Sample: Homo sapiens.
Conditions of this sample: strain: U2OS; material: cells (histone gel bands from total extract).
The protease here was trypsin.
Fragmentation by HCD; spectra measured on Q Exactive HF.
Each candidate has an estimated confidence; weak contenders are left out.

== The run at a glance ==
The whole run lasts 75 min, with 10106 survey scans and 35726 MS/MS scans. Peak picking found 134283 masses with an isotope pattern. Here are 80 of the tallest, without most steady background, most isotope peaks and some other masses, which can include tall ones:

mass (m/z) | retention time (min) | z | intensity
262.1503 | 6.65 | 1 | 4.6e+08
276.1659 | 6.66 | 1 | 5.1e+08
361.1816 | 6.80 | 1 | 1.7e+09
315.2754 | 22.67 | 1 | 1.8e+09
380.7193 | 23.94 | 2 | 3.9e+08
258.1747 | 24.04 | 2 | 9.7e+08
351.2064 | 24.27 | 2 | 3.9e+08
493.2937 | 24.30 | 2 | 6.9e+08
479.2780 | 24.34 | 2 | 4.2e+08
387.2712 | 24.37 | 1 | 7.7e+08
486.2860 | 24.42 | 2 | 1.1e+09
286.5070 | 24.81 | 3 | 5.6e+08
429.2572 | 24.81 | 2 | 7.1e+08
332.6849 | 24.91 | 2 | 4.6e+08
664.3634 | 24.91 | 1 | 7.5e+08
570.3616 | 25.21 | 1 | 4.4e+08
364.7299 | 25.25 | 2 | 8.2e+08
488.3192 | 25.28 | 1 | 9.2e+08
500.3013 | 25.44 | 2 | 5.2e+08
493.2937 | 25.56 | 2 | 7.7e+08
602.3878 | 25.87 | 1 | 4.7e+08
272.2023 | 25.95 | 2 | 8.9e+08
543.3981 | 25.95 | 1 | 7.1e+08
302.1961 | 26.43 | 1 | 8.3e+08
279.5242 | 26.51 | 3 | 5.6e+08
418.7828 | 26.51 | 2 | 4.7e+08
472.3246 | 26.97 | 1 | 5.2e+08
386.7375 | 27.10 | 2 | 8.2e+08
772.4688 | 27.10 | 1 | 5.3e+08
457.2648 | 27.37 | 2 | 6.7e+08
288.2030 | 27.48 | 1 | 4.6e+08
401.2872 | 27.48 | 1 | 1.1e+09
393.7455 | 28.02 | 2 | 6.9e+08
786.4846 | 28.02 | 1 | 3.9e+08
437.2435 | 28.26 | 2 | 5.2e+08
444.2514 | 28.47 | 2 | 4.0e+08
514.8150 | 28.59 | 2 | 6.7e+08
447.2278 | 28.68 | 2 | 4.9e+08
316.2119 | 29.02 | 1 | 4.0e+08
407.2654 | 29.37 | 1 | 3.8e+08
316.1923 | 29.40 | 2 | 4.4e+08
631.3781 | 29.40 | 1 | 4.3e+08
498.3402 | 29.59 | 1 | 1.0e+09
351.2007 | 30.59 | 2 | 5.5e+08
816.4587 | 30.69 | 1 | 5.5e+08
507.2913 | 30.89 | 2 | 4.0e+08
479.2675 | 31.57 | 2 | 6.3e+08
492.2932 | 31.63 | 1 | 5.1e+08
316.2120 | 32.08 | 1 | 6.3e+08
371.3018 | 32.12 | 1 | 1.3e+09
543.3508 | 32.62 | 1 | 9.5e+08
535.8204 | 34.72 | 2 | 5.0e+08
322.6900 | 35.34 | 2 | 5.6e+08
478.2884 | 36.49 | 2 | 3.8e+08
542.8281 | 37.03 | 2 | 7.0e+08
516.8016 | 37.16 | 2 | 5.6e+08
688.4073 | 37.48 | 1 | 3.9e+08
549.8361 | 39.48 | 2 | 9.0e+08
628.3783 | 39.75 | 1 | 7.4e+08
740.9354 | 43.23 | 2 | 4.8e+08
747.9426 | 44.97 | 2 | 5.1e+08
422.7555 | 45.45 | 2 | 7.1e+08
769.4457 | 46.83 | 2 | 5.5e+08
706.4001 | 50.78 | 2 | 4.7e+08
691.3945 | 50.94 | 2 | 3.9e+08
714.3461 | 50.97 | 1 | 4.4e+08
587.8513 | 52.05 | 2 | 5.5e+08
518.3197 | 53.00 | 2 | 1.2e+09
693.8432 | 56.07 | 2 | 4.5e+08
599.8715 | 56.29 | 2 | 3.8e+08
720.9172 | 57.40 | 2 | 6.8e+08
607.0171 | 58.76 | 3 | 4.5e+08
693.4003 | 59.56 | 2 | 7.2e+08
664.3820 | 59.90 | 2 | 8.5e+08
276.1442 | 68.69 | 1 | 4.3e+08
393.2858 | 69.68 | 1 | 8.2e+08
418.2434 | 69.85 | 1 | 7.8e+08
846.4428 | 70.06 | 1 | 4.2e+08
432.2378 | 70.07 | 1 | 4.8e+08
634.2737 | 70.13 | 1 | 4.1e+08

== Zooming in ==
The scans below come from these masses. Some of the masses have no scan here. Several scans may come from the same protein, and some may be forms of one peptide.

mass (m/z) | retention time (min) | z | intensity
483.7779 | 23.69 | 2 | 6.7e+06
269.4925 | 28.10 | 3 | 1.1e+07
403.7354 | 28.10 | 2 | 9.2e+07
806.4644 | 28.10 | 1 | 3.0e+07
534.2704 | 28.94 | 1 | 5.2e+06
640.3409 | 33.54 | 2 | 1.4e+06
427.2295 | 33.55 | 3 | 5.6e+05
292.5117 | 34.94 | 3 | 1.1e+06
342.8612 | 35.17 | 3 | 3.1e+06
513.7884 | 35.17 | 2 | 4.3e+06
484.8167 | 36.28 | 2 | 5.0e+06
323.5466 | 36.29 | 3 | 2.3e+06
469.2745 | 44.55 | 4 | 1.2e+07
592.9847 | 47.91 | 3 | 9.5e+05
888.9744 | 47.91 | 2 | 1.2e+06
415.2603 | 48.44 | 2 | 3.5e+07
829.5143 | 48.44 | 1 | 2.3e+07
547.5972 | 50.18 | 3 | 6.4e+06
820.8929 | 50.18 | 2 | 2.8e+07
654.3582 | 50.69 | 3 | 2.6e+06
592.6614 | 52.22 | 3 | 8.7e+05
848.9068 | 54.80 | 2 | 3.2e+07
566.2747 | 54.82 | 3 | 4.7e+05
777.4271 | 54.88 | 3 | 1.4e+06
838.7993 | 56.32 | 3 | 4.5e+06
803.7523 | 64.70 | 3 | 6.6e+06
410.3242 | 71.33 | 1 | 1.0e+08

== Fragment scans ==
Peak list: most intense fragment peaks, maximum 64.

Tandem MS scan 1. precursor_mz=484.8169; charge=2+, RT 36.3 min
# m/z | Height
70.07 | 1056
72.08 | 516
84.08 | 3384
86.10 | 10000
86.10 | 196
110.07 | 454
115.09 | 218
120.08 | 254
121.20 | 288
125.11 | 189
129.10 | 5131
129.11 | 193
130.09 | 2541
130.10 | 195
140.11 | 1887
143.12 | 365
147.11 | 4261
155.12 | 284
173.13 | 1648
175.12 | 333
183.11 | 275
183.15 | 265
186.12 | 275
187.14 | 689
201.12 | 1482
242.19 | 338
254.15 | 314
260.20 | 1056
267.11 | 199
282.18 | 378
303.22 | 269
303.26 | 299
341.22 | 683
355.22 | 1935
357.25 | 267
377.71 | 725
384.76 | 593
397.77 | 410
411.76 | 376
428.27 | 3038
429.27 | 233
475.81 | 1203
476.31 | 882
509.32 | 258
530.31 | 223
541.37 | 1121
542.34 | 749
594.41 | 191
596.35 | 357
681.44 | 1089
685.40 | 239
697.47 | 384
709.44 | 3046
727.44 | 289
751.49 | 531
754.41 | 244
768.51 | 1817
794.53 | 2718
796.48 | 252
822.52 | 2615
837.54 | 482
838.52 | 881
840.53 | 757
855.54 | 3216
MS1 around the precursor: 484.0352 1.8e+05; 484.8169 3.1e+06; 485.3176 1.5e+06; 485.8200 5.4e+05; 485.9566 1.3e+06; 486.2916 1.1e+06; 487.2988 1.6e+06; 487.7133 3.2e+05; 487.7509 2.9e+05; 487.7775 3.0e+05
Explained peaks: [(70.07, "imm P"), (84.08, "imm K-NH3"), (86.10, "imm L/I"), (129.10, "y1-H2O"), (129.11, "imm R"), (130.09, "y1-NH3"), (147.11, "y1"), (173.13, "a2"), (183.11, "b2-H2O"), (201.12, "b2"), (242.19, "y2-H2O"), (254.15, "b3-H2O"), (260.20, "y2"), (282.18, "internal-PK[+56.0262]"), (355.22, "b6++"), (384.76, "y6++"), (411.76, "b7++"), (428.27, "y7++"), (475.81, "prec-H2O++"), (476.31, "prec-NH3++"), (509.32, "internal-ARPK[+56.0262]"), (541.37, "y4"), (681.44, "a6"), (697.47, "y5"), (709.44, "b6"), (768.51, "y6"), (794.53, "a7"), (822.52, "b7"), (837.54, "y7-H2O"), (838.52, "y7-NH3"), (855.54, "y7")]
Putative IDs:
  LSARPK[+56.0262]LK | 90%
From: Glutathione S-transferase P (GSTP1, P09211)

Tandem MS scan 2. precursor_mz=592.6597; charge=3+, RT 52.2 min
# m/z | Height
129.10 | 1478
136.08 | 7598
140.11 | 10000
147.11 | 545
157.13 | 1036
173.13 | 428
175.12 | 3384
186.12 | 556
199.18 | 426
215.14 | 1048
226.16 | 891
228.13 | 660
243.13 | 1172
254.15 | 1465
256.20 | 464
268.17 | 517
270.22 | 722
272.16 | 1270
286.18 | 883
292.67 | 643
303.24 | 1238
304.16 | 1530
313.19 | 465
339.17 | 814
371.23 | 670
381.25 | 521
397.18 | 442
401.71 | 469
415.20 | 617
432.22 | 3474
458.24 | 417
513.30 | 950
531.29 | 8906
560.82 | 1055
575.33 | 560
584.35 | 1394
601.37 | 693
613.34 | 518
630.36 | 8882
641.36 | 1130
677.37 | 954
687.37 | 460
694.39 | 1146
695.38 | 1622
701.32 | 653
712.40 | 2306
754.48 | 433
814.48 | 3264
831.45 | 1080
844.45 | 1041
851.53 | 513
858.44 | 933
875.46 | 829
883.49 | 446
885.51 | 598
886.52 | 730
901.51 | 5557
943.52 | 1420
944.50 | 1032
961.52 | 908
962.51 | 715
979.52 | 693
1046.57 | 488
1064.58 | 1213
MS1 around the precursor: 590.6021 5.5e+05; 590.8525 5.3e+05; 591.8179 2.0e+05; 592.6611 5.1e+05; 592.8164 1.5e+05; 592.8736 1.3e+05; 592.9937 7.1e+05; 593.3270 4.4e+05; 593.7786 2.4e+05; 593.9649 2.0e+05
Explained peaks: [(136.08, "imm Y"), (157.13, "a1"), (175.12, "y1"), (215.14, "internal-TL"), (228.13, "internal-LN"), (254.15, "internal-SK[+56.0262]-H2O"), (268.17, "b2-H2O"), (272.16, "internal-SK[+56.0262]"), (286.18, "b2"), (292.67, "b5++"), (304.16, "y2"), (371.23, "internal-SK[+56.0262]V"), (381.25, "b3-H2O"), (415.20, "y3-NH3"), (432.22, "y3"), (513.30, "b4"), (531.29, "y4"), (584.35, "b5"), (613.34, "y5-NH3"), (630.36, "y5"), (641.36, "b6"), (694.39, "b7-H2O"), (695.38, "b7-NH3"), (712.40, "b7"), (814.48, "y6"), (858.44, "b8-NH3"), (875.46, "b8"), (883.49, "y7-H2O"), (901.51, "y7"), (944.50, "b9-H2O"), (962.51, "b9"), (1046.57, "y8-H2O"), (1064.58, "y8")]
Putative IDs:
  [+56.0262]-KTLNAGAYSK[+56.0262]VVQER | 50%
  K[+56.0262]TLNAGAYSK[+56.0262]VVQER | 15%
The fragments leave the site open.
From: Palmitoyl-protein thioesterase 1 (PPT1, P50897), if the peptide is right

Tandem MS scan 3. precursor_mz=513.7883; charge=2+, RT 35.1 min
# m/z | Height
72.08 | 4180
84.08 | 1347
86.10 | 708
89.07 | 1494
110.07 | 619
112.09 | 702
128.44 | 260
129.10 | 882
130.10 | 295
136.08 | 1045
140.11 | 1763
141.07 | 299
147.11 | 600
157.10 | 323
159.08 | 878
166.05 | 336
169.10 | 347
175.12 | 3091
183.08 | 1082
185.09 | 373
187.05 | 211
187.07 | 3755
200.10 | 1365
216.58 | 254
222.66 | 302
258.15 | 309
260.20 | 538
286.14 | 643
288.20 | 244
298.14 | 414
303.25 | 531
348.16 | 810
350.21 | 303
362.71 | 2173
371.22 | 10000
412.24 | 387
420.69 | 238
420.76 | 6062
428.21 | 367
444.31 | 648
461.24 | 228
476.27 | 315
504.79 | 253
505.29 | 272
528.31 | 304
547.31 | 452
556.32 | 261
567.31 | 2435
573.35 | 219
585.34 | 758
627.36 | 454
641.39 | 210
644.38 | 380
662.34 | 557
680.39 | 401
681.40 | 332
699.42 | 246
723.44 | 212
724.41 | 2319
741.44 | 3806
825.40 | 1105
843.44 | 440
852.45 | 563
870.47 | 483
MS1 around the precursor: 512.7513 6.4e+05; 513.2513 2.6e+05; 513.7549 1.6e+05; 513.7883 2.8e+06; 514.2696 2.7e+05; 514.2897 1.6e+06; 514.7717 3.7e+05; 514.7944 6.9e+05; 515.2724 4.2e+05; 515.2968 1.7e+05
Explained peaks: [(72.08, "imm V"), (86.10, "imm L/I"), (112.09, "imm R-NH3"), (159.08, "a2"), (169.10, "internal-PA"), (175.12, "y1"), (187.07, "b2"), (258.15, "a3"), (286.14, "b3"), (298.14, "internal-PAE"), (362.71, "y6-NH3++"), (371.22, "y6++"), (412.24, "y7-NH3++"), (420.76, "y7++"), (444.31, "y3"), (476.27, "y8-H2O++"), (504.79, "prec-H2O++"), (505.29, "prec-H2O++ isotope"), (556.32, "y4-NH3"), (573.35, "y4"), (627.36, "y5-NH3"), (724.41, "y6-NH3"), (741.44, "y6"), (852.45, "b8")]
Putative IDs:
  GEVPAELRR | 99%
From: NSFL1 cofactor p47 (NSFL1C, Q9UNZ2)

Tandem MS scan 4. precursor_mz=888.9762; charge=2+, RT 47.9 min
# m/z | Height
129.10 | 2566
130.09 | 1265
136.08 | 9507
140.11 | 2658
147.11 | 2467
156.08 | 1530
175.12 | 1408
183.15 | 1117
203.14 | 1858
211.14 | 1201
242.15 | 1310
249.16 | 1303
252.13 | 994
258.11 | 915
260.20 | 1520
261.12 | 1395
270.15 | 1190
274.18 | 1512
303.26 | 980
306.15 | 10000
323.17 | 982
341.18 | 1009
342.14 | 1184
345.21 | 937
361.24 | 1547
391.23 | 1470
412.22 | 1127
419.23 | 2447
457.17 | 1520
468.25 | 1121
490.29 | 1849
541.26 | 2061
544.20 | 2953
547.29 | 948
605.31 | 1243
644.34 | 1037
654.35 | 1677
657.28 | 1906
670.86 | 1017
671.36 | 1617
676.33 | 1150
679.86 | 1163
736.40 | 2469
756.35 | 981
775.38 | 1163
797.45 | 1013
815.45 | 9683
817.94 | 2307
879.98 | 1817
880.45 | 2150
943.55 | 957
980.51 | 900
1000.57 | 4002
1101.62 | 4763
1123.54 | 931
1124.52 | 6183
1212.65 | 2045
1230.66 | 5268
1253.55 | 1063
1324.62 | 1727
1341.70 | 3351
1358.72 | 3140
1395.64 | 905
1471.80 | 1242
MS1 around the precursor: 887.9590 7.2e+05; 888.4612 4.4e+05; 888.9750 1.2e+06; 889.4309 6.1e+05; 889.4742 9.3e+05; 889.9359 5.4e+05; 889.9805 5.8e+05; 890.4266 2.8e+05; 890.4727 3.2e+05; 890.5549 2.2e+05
Explained peaks: [(129.10, "y1-H2O"), (130.09, "y1-NH3"), (136.08, "imm Y"), (147.11, "y1"), (242.15, "internal-LQ"), (258.11, "internal-QE"), (260.20, "y2"), (306.15, "b3"), (361.24, "y3"), (391.23, "a4"), (419.23, "b4"), (490.29, "y4"), (547.29, "b5"), (605.31, "y5"), (644.34, "b12++"), (670.86, "y12-H2O++"), (671.36, "y12-NH3++"), (676.33, "b6"), (679.86, "y12++"), (736.40, "y13++"), (797.45, "y7-H2O"), (815.45, "y7"), (817.94, "y14++"), (879.98, "prec-H2O++"), (943.55, "y8"), (1000.57, "y9"), (1101.62, "y10"), (1212.65, "y11-H2O"), (1230.66, "y11"), (1341.70, "y12-NH3"), (1358.72, "y12"), (1471.80, "y13")]
Putative IDs:
  AAYLQETGKPLDETLK | 99%
From: Annexin A1 (ANXA1, P04083)
Probable second peptide in the scan: LPATAAEPEAAVISNGEH/2 at m/z 888.94, with y1 156.08, b2 211.14, y3 342.14, b7 654.35, b9 880.45, y11 1123.54

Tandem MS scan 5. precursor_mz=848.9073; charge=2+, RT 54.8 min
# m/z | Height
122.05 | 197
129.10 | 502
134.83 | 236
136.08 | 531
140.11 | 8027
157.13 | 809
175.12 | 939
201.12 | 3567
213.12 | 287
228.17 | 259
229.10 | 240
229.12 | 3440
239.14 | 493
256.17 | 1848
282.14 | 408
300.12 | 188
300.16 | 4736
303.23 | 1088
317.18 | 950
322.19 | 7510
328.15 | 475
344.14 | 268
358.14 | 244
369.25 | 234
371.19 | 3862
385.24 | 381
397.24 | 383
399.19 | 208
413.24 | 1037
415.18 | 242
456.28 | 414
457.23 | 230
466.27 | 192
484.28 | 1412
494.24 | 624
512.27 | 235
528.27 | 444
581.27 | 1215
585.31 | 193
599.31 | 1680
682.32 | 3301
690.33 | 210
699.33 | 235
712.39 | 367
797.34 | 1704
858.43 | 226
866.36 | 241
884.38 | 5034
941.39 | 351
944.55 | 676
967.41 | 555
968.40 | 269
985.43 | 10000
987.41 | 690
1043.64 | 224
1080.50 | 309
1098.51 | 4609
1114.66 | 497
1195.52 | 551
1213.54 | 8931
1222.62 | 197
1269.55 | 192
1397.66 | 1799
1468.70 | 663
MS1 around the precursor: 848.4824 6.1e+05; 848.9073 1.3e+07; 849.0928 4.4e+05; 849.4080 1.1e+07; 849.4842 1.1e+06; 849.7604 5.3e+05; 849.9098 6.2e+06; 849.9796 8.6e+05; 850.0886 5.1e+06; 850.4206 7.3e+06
Explained peaks: [(175.12, "y1"), (201.12, "a2"), (228.17, "internal-AK[+56.0262]-CO"), (229.12, "b2"), (256.17, "internal-AK[+56.0262]"), (282.14, "b3-H2O"), (300.16, "b3"), (322.19, "y2"), (369.25, "internal-LAK[+56.0262]"), (371.19, "internal-AK[+56.0262]D"), (413.24, "internal-K[+56.0262]DI"), (456.28, "a4"), (466.27, "b4-H2O"), (484.28, "b4"), (494.24, "y4"), (581.27, "y5"), (599.31, "b5"), (682.32, "y6"), (690.33, "y12-H2O++"), (699.33, "y12++"), (712.39, "b6"), (797.34, "y7"), (866.36, "y8-H2O"), (884.38, "y8"), (967.41, "y9-H2O"), (968.40, "y9-NH3"), (985.43, "y9"), (1080.50, "y10-H2O"), (1098.51, "y10"), (1195.52, "y11-H2O"), (1213.54, "y11"), (1397.66, "y12"), (1468.70, "y13")]
Putative IDs:
  DLAK[+56.0262]DITSDTSGDFR | 90%
From: Annexin A1 (ANXA1, P04083)

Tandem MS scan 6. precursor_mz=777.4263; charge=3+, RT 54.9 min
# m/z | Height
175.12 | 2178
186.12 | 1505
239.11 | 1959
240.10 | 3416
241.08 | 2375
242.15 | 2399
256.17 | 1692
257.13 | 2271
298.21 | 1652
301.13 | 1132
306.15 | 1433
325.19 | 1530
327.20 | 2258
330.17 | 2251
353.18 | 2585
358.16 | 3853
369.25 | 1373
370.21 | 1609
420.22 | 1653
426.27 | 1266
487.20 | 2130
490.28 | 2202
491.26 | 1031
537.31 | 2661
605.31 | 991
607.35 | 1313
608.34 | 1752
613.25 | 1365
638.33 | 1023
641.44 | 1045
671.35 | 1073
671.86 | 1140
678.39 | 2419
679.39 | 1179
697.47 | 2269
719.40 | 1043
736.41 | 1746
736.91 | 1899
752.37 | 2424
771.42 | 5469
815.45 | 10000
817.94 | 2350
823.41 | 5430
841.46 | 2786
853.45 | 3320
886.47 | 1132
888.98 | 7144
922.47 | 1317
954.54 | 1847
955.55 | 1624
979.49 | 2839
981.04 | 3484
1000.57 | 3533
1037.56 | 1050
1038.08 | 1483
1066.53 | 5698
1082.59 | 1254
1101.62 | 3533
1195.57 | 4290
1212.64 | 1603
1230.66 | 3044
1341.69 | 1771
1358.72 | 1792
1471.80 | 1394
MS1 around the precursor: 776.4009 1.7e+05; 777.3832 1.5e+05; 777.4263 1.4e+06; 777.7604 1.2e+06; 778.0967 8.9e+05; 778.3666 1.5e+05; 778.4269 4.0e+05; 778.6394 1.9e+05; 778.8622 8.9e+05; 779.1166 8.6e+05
Compared with scan 4, the neutral mass is about 553.32 Da heavier. The peaks in common include scan 4's y7, y9, y10, y11, y12, y13, y13++ and y14++.
Explained peaks: [(186.12, "internal-GK"), (239.11, "b2-H2O"), (240.10, "b2-NH3"), (242.15, "internal-QI"), (256.17, "internal-K[+56.0262]A"), (257.13, "b2"), (298.21, "internal-IK[+56.0262]"), (306.15, "internal-AAY"), (327.20, "internal-K[+56.0262]AA"), (353.18, "b3-NH3"), (358.16, "internal-LDE"), (369.25, "internal-IK[+56.0262]A"), (370.21, "b3"), (426.27, "internal-QIK[+56.0262]"), (490.28, "y4"), (537.31, "b4-NH3"), (605.31, "y5"), (607.35, "b5-H2O"), (608.34, "b5-NH3"), (671.35, "y12-NH3++"), (671.86, "y12-NH3++ isotope"), (678.39, "b6-H2O"), (679.39, "b6-NH3"), (736.41, "y13++"), (736.91, "y13++ isotope"), (771.42, "prec-H2O+++"), (815.45, "y7"), (817.94, "y14++"), (841.46, "b7-H2O"), (853.45, "y15++"), (888.98, "y16++"), (954.54, "b8-H2O"), (981.04, "y17++"), (1000.57, "y9"), (1101.62, "y10"), (1212.64, "b10-NH3"), (1230.66, "y11"), (1341.69, "y12-NH3"), (1358.72, "y12"), (1471.80, "y13")]
Putative IDs:
  QQIK[+56.0262]AAYLQETGKPLDETLK | 90%
From: Annexin A1 (ANXA1, P04083)

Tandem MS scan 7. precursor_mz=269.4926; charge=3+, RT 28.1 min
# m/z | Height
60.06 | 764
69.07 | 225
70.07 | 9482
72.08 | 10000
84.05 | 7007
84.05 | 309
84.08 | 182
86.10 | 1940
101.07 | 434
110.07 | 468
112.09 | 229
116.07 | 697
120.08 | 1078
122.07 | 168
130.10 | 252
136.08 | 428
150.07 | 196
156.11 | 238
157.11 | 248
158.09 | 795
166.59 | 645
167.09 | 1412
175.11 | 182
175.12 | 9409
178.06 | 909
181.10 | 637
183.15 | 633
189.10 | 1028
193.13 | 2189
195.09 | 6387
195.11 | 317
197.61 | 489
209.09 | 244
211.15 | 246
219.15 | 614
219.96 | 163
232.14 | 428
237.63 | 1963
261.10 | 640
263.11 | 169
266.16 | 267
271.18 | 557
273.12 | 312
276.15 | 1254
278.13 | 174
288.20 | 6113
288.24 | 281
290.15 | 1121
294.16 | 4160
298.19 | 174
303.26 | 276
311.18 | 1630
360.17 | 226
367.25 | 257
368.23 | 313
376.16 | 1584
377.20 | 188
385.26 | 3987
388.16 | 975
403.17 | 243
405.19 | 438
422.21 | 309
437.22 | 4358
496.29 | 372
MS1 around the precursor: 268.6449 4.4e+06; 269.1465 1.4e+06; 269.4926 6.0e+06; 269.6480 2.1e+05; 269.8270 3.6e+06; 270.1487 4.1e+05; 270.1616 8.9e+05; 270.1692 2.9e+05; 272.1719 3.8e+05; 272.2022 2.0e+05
Explained peaks: [(70.07, "imm P"), (72.08, "imm V"), (84.05, "imm Q-NH3"), (86.10, "imm L/I"), (101.07, "imm Q"), (110.07, "imm H"), (112.09, "imm R-NH3"), (157.11, "y1-H2O"), (158.09, "y1-NH3"), (167.09, "a2"), (175.12, "y1"), (183.15, "internal-PI-CO"), (193.13, "y3++"), (195.09, "b2"), (211.15, "internal-PI"), (266.16, "a3"), (271.18, "y2-NH3"), (276.15, "b3-H2O"), (288.20, "y2"), (294.16, "b3"), (367.25, "y3-H2O"), (368.23, "y3-NH3"), (385.26, "y3"), (405.19, "b4-NH3"), (422.21, "b4"), (496.29, "y4-NH3")]
Putative IDs:
  GHVQPIR | 95%
From: Putative ribosomal protein eS26-like (RPS26P11, Q5JNZ5) (or a close relative)

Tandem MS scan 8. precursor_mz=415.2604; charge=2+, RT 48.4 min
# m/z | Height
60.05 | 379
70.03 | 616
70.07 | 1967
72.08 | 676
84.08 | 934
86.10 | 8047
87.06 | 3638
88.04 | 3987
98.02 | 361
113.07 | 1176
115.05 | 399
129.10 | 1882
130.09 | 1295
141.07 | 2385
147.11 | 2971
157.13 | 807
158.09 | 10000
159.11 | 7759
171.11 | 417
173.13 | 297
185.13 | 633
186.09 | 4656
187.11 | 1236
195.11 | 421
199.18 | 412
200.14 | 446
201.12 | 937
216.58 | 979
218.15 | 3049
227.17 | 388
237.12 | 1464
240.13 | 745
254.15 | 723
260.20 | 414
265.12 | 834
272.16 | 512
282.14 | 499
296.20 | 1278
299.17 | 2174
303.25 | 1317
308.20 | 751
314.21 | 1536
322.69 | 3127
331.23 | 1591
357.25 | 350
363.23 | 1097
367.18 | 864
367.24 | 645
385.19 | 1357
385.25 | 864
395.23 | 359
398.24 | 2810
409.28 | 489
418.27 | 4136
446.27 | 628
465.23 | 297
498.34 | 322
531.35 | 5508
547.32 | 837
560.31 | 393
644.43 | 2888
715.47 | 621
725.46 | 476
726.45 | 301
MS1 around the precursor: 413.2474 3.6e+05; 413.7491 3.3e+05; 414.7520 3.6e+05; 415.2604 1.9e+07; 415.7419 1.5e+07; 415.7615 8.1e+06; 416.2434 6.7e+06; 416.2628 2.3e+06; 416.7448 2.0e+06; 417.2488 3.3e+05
Explained peaks: [(60.05, "imm S"), (84.08, "imm K-NH3"), (86.10, "imm L/I"), (87.06, "a1"), (129.10, "y1-H2O"), (130.09, "y1-NH3"), (147.11, "y1"), (157.13, "internal-AL-CO"), (158.09, "a2"), (185.13, "internal-AL"), (186.09, "b2"), (199.18, "internal-LL-CO"), (200.14, "y2-H2O"), (201.12, "y2-NH3"), (218.15, "y2"), (227.17, "internal-LL"), (254.15, "internal-SLA-H2O"), (272.16, "internal-SLA"), (282.14, "b3-NH3"), (299.17, "b3"), (314.21, "y3-NH3"), (331.23, "y3"), (385.25, "internal-ALLS"), (395.23, "b4-NH3"), (418.27, "y4"), (531.35, "y5"), (644.43, "y6"), (715.47, "y7")]
Putative IDs:
  NALLSLAK | 99%
From: Annexin A1 (ANXA1, P04083)

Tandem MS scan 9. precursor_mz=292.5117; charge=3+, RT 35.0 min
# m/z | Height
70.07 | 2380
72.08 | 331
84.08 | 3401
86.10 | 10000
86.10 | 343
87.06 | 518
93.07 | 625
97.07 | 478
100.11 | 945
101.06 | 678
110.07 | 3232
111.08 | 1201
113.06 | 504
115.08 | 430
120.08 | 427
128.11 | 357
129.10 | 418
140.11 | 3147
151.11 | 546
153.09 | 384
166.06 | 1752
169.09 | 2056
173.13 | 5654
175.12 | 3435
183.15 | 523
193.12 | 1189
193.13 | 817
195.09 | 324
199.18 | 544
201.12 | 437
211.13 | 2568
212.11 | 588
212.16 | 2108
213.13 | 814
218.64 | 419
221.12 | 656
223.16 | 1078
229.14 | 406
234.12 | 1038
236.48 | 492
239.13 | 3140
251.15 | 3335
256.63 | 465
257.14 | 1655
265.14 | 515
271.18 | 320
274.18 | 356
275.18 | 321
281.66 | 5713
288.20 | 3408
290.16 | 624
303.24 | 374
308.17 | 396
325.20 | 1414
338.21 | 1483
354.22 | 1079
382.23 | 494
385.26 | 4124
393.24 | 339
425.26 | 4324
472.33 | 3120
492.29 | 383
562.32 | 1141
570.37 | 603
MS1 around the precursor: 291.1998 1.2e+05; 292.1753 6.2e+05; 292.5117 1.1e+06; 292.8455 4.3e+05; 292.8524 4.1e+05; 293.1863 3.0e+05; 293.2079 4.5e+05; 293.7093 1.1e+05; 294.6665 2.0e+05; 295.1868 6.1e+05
Explained peaks: [(86.10, "imm L/I"), (110.07, "imm H"), (173.13, "a2"), (175.12, "y1"), (201.12, "b2"), (213.13, "y3++"), (223.16, "internal-IH-CO"), (251.15, "internal-IH"), (271.18, "y2-NH3"), (281.66, "y4++"), (288.20, "y2"), (338.21, "y5++"), (425.26, "y3"), (562.32, "y4")]
Putative IDs:
  SLIHHIR | 98%
From: Bombesin receptor-activated protein C6orf89 (C6orf89, Q6UWU4)

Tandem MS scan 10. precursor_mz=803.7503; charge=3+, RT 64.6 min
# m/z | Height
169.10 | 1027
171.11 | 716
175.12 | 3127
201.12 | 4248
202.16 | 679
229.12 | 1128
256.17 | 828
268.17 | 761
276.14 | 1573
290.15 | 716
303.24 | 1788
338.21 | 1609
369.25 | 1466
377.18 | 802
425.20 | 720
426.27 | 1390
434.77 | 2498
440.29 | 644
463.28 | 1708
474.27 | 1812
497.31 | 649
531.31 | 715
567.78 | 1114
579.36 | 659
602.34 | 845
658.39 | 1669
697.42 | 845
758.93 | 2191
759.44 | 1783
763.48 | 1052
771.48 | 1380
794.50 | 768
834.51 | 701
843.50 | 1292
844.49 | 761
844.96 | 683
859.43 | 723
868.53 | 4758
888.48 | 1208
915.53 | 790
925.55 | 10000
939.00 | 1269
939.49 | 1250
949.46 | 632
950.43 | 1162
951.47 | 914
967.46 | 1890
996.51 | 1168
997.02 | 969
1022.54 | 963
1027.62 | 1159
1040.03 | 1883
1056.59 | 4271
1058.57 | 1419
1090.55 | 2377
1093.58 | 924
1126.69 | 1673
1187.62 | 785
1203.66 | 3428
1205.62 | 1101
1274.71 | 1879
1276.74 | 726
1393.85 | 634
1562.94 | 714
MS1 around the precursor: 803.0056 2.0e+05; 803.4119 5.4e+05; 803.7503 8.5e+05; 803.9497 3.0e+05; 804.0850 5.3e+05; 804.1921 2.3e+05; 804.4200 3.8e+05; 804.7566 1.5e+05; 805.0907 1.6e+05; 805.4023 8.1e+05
Explained peaks: [(175.12, "y1"), (201.12, "a2"), (229.12, "b2"), (290.15, "y2"), (369.25, "internal-LAK[+56.0262]"), (426.27, "internal-LAK[+56.0262]G"), (602.34, "y5"), (758.93, "y13++"), (844.96, "y15++"), (888.48, "y16++"), (915.53, "y8"), (939.00, "y17++"), (996.51, "y18++"), (1040.03, "y19++"), (1090.55, "y20++")]
Putative IDs:
  DITSDTSGDFRNALLSLAK[+56.0262]GDR with an M+1 precursor | 90%
From: Annexin A1 (ANXA1, P04083)

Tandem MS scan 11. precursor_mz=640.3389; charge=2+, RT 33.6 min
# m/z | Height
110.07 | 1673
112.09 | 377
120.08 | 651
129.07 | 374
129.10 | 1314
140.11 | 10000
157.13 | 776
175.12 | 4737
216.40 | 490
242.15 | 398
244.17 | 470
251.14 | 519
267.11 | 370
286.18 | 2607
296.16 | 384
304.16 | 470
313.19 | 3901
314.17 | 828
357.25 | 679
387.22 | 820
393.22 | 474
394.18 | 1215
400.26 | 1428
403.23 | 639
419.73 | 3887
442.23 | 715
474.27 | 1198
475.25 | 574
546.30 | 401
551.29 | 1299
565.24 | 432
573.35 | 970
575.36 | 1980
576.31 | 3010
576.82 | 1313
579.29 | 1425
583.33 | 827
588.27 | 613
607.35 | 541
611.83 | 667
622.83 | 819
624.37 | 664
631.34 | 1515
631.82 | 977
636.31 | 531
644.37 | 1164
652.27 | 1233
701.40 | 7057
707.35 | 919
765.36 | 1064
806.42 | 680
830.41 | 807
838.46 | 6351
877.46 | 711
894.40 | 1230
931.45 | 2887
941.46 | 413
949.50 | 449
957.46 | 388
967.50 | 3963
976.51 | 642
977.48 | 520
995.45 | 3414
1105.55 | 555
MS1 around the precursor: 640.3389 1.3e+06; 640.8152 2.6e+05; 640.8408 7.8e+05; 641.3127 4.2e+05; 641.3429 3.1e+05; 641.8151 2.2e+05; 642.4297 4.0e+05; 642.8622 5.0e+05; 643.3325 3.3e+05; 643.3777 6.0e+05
Explained peaks: [(110.07, "imm H"), (112.09, "imm R-NH3"), (129.07, "b2"), (175.12, "y1"), (242.15, "internal-AVA"), (267.11, "internal-EH"), (296.16, "b3-NH3"), (304.16, "y2"), (313.19, "b3"), (403.23, "y3"), (419.73, "y8++"), (442.23, "b4"), (474.27, "y4"), (475.25, "y9-H2O++"), (551.29, "a5"), (576.31, "y10++"), (579.29, "b5"), (611.83, "y11++"), (631.34, "prec-H2O++"), (631.82, "prec-NH3++"), (636.31, "b6"), (644.37, "y6"), (701.40, "y7"), (707.35, "b7"), (806.42, "b8"), (838.46, "y8"), (877.46, "b9"), (967.50, "y9"), (1105.55, "b11")]
Putative IDs:
  GAK[+56.0262]EHGAVAVER | 90%
From: NSFL1 cofactor p47 (NSFL1C, Q9UNZ2)

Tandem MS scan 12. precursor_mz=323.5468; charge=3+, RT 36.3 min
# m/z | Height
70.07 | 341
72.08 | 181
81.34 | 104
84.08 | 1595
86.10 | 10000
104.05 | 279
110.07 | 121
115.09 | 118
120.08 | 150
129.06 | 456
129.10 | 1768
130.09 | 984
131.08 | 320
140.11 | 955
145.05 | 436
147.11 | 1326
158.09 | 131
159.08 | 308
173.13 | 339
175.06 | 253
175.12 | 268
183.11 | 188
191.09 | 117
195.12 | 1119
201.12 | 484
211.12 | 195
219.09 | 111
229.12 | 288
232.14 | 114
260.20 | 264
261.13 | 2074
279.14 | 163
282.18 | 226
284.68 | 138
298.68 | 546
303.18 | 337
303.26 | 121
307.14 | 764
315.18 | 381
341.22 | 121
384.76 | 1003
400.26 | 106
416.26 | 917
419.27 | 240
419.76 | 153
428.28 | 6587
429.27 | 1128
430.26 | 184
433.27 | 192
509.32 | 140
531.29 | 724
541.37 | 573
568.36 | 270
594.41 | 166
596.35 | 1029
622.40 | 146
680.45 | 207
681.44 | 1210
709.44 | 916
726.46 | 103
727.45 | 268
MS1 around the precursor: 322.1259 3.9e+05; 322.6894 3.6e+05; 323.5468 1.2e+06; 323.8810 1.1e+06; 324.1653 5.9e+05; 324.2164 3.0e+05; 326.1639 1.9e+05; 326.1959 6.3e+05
Same neutral mass as scan 1, in a different charge state and at about the same time. Recurring here: scan 1's b2, b6, y1, y2, y4, y6++ and y7++.
Explained peaks: [(70.07, "imm P"), (84.08, "imm K-NH3"), (86.10, "imm L/I"), (129.10, "y1-H2O"), (130.09, "y1-NH3"), (131.08, "internal-SA-CO"), (147.11, "y1"), (159.08, "internal-SA"), (173.13, "a2"), (183.11, "b2-H2O"), (201.12, "b2"), (260.20, "y2"), (282.18, "internal-PK[+56.0262]"), (315.18, "internal-SAR"), (384.76, "y6++"), (419.27, "y7-H2O++"), (419.76, "y7-NH3++"), (428.28, "y7++"), (509.32, "internal-ARPK[+56.0262]"), (541.37, "y4"), (680.45, "y5-NH3"), (681.44, "a6"), (709.44, "b6")]
Putative IDs:
  LSARPK[+56.0262]LK | 85%
From: Glutathione S-transferase P (GSTP1, P09211)

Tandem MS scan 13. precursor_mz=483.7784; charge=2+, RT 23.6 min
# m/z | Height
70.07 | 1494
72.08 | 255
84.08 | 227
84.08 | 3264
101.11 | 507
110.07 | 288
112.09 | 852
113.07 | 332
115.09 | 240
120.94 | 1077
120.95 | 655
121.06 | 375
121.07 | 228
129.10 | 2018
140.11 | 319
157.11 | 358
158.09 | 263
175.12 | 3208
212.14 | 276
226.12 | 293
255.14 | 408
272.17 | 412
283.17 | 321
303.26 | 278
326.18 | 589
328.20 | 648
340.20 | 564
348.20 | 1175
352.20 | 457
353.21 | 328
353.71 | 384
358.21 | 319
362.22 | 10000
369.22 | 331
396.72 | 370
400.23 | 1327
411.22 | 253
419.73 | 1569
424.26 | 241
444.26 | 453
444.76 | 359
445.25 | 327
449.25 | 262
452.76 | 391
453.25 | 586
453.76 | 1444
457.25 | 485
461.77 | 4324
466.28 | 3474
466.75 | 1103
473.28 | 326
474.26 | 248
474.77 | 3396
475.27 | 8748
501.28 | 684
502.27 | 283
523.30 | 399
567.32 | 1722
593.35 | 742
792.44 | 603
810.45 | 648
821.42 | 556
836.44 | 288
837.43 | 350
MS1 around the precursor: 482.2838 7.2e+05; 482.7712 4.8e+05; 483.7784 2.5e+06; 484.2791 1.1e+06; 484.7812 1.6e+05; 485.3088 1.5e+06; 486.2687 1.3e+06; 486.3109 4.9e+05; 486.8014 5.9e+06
Explained peaks: [(70.07, "imm P"), (84.08, "imm K-NH3"), (101.11, "a1"), (112.09, "imm R-NH3"), (157.11, "y1-H2O"), (158.09, "y1-NH3"), (175.12, "y1"), (226.12, "b2-H2O"), (255.14, "y2-NH3"), (272.17, "y2"), (348.20, "b6++"), (352.20, "y3-NH3"), (353.21, "y6-H2O++"), (353.71, "y6-NH3++"), (362.22, "y6++"), (369.22, "y3"), (396.72, "b7++"), (400.23, "b3"), (411.22, "y7-NH3++"), (419.73, "y7++"), (449.25, "y4-NH3"), (466.28, "y4"), (473.28, "a4"), (474.77, "prec-H2O++"), (475.27, "prec-NH3++"), (501.28, "b4"), (567.32, "y5"), (792.44, "b7"), (821.42, "y7-NH3")]
Putative IDs:
  KDRTPPPR | 99%
From: Putative ribosomal protein eS26-like (RPS26P11, Q5JNZ5) (or a close relative)

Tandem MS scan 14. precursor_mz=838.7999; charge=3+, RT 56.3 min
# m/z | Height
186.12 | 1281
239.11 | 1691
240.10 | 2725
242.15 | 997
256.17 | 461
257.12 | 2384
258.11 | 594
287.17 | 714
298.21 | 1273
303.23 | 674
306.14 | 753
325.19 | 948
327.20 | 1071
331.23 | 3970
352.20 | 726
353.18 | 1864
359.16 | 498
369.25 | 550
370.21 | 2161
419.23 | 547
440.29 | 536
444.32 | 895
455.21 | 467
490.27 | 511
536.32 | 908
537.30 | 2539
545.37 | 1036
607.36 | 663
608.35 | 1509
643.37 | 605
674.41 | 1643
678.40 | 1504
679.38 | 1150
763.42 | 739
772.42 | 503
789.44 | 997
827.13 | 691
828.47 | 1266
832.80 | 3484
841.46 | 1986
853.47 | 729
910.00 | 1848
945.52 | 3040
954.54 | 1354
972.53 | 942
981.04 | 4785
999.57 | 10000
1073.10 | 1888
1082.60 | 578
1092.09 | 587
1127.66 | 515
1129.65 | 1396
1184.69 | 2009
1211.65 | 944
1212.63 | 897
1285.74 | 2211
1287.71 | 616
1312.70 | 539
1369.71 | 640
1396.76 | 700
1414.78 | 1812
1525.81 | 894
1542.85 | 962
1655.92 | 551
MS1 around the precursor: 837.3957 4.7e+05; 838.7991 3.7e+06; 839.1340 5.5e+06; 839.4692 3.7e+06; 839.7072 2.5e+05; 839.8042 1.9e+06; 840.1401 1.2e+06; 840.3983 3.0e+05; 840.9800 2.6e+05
Against scan 6, the neutral mass is about 184.12 Da heavier. Shared peaks include scan 6's b2 and b3. Shifted by that mass: scan 6's y4 to 674.41 (y5 here), y5 to 789.44 (y6 here), y7 to 999.57 (y8 here), y9 to 1184.69 (y10 here), y10 to 1285.74 (y11 here).
Explained peaks: [(186.12, "internal-GK"), (239.11, "b2-H2O"), (240.10, "b2-NH3"), (242.15, "internal-QI"), (256.17, "internal-K[+56.0262]A"), (257.12, "b2"), (258.11, "internal-QE"), (287.17, "internal-TGK"), (298.21, "internal-IK[+56.0262]"), (306.14, "internal-AAY"), (327.20, "internal-K[+56.0262]AA"), (331.23, "y2"), (352.20, "b3-H2O"), (353.18, "b3-NH3"), (359.16, "internal-QET"), (369.25, "internal-IK[+56.0262]A"), (370.21, "b3"), (419.23, "internal-AAYL"), (440.29, "internal-IK[+56.0262]AA"), (444.32, "y3"), (455.21, "internal-PLDE"), (490.27, "internal-K[+56.0262]AAY"), (536.32, "b4-H2O"), (537.30, "b4-NH3"), (545.37, "y4"), (607.36, "b5-H2O"), (608.35, "b5-NH3"), (643.37, "y11++"), (674.41, "y5"), (678.40, "b6-H2O"), (679.38, "b6-NH3"), (763.42, "y13-NH3++"), (789.44, "y6"), (828.47, "y14++"), (832.80, "prec-H2O+++"), (841.46, "b7-H2O"), (910.00, "y15++"), (945.52, "y16++"), (954.54, "b8-H2O"), (972.53, "y17-NH3++"), (981.04, "y17++"), (999.57, "y8"), (1073.10, "y18++"), (1082.60, "b9-H2O"), (1127.66, "y9"), (1129.65, "y19++"), (1184.69, "y10"), (1211.65, "b10-H2O"), (1212.63, "b10-NH3"), (1285.74, "y11"), (1312.70, "b11-H2O"), (1369.71, "b12-H2O"), (1396.76, "y12-H2O"), (1414.78, "y12"), (1525.81, "y13-NH3"), (1542.85, "y13"), (1655.92, "y14")]
Putative IDs:
  QQIK[+56.0262]AAYLQETGKPLDETLK[+56.0262]K | 90%
From: Annexin A1 (ANXA1, P04083)

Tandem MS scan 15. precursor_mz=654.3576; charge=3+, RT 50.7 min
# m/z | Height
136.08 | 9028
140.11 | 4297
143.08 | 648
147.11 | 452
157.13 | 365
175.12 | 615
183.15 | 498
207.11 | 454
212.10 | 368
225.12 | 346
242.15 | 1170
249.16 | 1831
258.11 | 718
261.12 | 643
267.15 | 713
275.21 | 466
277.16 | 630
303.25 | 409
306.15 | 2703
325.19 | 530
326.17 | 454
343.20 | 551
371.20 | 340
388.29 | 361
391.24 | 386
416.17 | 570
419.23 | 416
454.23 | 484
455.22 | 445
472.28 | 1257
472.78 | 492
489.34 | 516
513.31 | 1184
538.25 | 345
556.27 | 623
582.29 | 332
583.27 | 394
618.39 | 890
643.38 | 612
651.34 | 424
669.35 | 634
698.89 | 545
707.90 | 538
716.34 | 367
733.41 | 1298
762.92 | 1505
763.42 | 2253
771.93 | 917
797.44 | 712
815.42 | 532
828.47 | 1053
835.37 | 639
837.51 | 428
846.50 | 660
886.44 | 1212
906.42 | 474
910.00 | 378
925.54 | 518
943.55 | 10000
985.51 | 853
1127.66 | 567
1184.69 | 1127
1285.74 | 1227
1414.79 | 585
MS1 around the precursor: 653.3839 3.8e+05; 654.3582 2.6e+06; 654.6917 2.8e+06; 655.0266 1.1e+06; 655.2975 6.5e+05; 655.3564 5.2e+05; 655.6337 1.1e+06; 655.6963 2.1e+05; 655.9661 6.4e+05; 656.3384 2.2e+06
Relative to scan 14, the neutral mass is about 553.33 Da lighter. The peaks in common include scan 14's y10, y11, y11++, y12, y14++ and y15++.
Explained peaks: [(136.08, "imm Y"), (143.08, "b2"), (147.11, "y1"), (242.15, "internal-LQ"), (249.16, "internal-YL-CO"), (258.11, "internal-QE"), (275.21, "y2"), (277.16, "internal-YL"), (306.15, "b3"), (325.19, "internal-TGK[+56.0262]-H2O"), (326.17, "internal-PLD"), (343.20, "internal-TGK[+56.0262]"), (371.20, "internal-LQE"), (388.29, "y3"), (391.24, "a4"), (419.23, "b4"), (455.22, "internal-PLDE"), (472.28, "y8++"), (489.34, "y4"), (556.27, "internal-PLDET"), (618.39, "y5"), (643.38, "y11++"), (669.35, "internal-PLDETL"), (698.89, "y12-H2O++"), (707.90, "y12++"), (733.41, "y6"), (762.92, "y13-H2O++"), (763.42, "y13-NH3++"), (771.93, "y13++"), (828.47, "y14++"), (846.50, "y7"), (910.00, "y15++"), (925.54, "y8-H2O"), (943.55, "y8"), (1184.69, "y10"), (1285.74, "y11"), (1414.79, "y12")]
Putative IDs:
  AAYLQETGK[+56.0262]PLDETLKK | 90%
From: Annexin A1 (ANXA1, P04083)

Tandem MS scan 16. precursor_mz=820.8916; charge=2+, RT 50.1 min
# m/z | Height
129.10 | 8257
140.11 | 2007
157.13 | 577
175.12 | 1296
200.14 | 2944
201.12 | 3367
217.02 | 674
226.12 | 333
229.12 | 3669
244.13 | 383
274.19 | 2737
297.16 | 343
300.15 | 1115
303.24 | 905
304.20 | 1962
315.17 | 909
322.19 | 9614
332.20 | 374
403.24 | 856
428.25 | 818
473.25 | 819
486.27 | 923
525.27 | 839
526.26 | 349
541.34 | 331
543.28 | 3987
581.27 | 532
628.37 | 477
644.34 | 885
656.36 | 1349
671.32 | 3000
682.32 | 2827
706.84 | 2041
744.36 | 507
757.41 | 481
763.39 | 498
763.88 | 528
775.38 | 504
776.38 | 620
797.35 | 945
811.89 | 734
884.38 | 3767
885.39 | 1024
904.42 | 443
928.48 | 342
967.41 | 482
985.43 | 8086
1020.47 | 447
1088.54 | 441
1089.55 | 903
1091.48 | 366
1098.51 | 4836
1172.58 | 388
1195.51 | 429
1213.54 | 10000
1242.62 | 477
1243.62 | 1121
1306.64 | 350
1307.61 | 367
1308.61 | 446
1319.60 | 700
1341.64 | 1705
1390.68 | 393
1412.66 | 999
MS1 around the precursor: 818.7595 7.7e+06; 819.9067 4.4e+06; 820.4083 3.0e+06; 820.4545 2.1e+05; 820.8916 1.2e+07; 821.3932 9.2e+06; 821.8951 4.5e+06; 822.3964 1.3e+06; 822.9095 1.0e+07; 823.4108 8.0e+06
Against scan 5, the neutral mass is about 56.03 Da lighter. The peaks in common include that scan's y2, y5, y6, y7, y8, y9, y10 and y11. Moved by the same mass, divided by the ion's charge: scan 5's b4 to 428.25, b5 to 543.28, b6 to 656.36, y12 to 1341.64, y12++ to 671.32.
Explained peaks: [(175.12, "y1"), (200.14, "internal-AK"), (201.12, "a2"), (229.12, "b2"), (244.13, "internal-KD"), (300.15, "b3"), (315.17, "internal-AKD"), (322.19, "y2"), (428.25, "b4"), (525.27, "b5-H2O"), (543.28, "b5"), (581.27, "y5"), (628.37, "a6"), (656.36, "b6"), (671.32, "y12++"), (682.32, "y6"), (706.84, "y13++"), (757.41, "b7"), (763.39, "y14++"), (797.35, "y7"), (811.89, "prec-H2O++"), (884.38, "y8"), (967.41, "y9-H2O"), (985.43, "y9"), (1098.51, "y10"), (1213.54, "y11"), (1319.60, "b13"), (1341.64, "y12"), (1412.66, "y13")]
Putative IDs:
  DLAKDITSDTSGDFR | 99%
From: Annexin A1 (ANXA1, P04083)

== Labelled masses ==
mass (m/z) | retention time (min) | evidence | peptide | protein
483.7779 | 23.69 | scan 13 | KDRTPPPR | RPS26P11 (or a close relative)
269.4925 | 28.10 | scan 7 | GHVQPIR | RPS26P11 (or a close relative)
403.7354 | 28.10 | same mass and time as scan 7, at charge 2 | GHVQPIR | RPS26P11 (or a close relative)
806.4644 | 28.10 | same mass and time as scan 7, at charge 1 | GHVQPIR | RPS26P11 (or a close relative)
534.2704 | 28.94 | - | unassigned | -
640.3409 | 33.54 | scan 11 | GAK[+56.0262]EHGAVAVER | NSFL1C
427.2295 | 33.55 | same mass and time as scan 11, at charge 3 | GAK[+56.0262]EHGAVAVER | NSFL1C
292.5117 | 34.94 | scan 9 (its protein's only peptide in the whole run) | SLIHHIR | C6orf89 (rests on one peptide)
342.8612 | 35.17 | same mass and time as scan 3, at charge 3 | GEVPAELRR | NSFL1C
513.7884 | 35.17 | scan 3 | GEVPAELRR | NSFL1C
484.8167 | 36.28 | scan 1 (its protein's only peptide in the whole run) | LSARPK[+56.0262]LK | GSTP1 (rests on one peptide)
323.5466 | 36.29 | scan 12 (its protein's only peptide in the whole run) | LSARPK[+56.0262]LK | GSTP1 (rests on one peptide)
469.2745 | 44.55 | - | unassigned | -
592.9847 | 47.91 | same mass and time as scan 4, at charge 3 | AAYLQETGKPLDETLK | ANXA1
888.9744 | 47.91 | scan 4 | AAYLQETGKPLDETLK | ANXA1
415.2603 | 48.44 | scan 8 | NALLSLAK | ANXA1
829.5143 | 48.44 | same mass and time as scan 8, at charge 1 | NALLSLAK | ANXA1
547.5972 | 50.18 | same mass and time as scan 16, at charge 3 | DLAKDITSDTSGDFR | ANXA1
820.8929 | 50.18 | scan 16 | DLAKDITSDTSGDFR | ANXA1
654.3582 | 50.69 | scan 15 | AAYLQETGK[+56.0262]PLDETLKK | ANXA1
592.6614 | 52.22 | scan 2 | [+56.0262]-KTLNAGAYSK[+56.0262]VVQER (only a guess) | PPT1, if the peptide is right
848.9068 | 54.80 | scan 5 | DLAK[+56.0262]DITSDTSGDFR | ANXA1
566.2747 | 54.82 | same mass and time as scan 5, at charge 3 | DLAK[+56.0262]DITSDTSGDFR | ANXA1
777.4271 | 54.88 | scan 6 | QQIK[+56.0262]AAYLQETGKPLDETLK | ANXA1
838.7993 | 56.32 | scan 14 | QQIK[+56.0262]AAYLQETGKPLDETLK[+56.0262]K | ANXA1
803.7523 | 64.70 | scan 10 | DITSDTSGDFRNALLSLAK[+56.0262]GDR with an M+1 precursor | ANXA1
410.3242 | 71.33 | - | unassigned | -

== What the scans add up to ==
- Scans 3 and 11: 2 peptides of NSFL1 cofactor p47 (NSFL1C, Q9UNZ2). These scans cover residues 125-136 and 216-224 of its 370 residues.
- Scans 4, 5, 6, 8, 10, 14, 15 and 16: 7 peptides of Annexin A1 (ANXA1, P04083). These scans cover residues 78-98 and 163-188 of its 346 residues.
- Scans 7 and 13: 2 peptides of Putative ribosomal protein eS26-like (RPS26P11, Q5JNZ5). These scans cover residues 16-22 and 93-100 of its 115 residues. Each could also come from a close relative.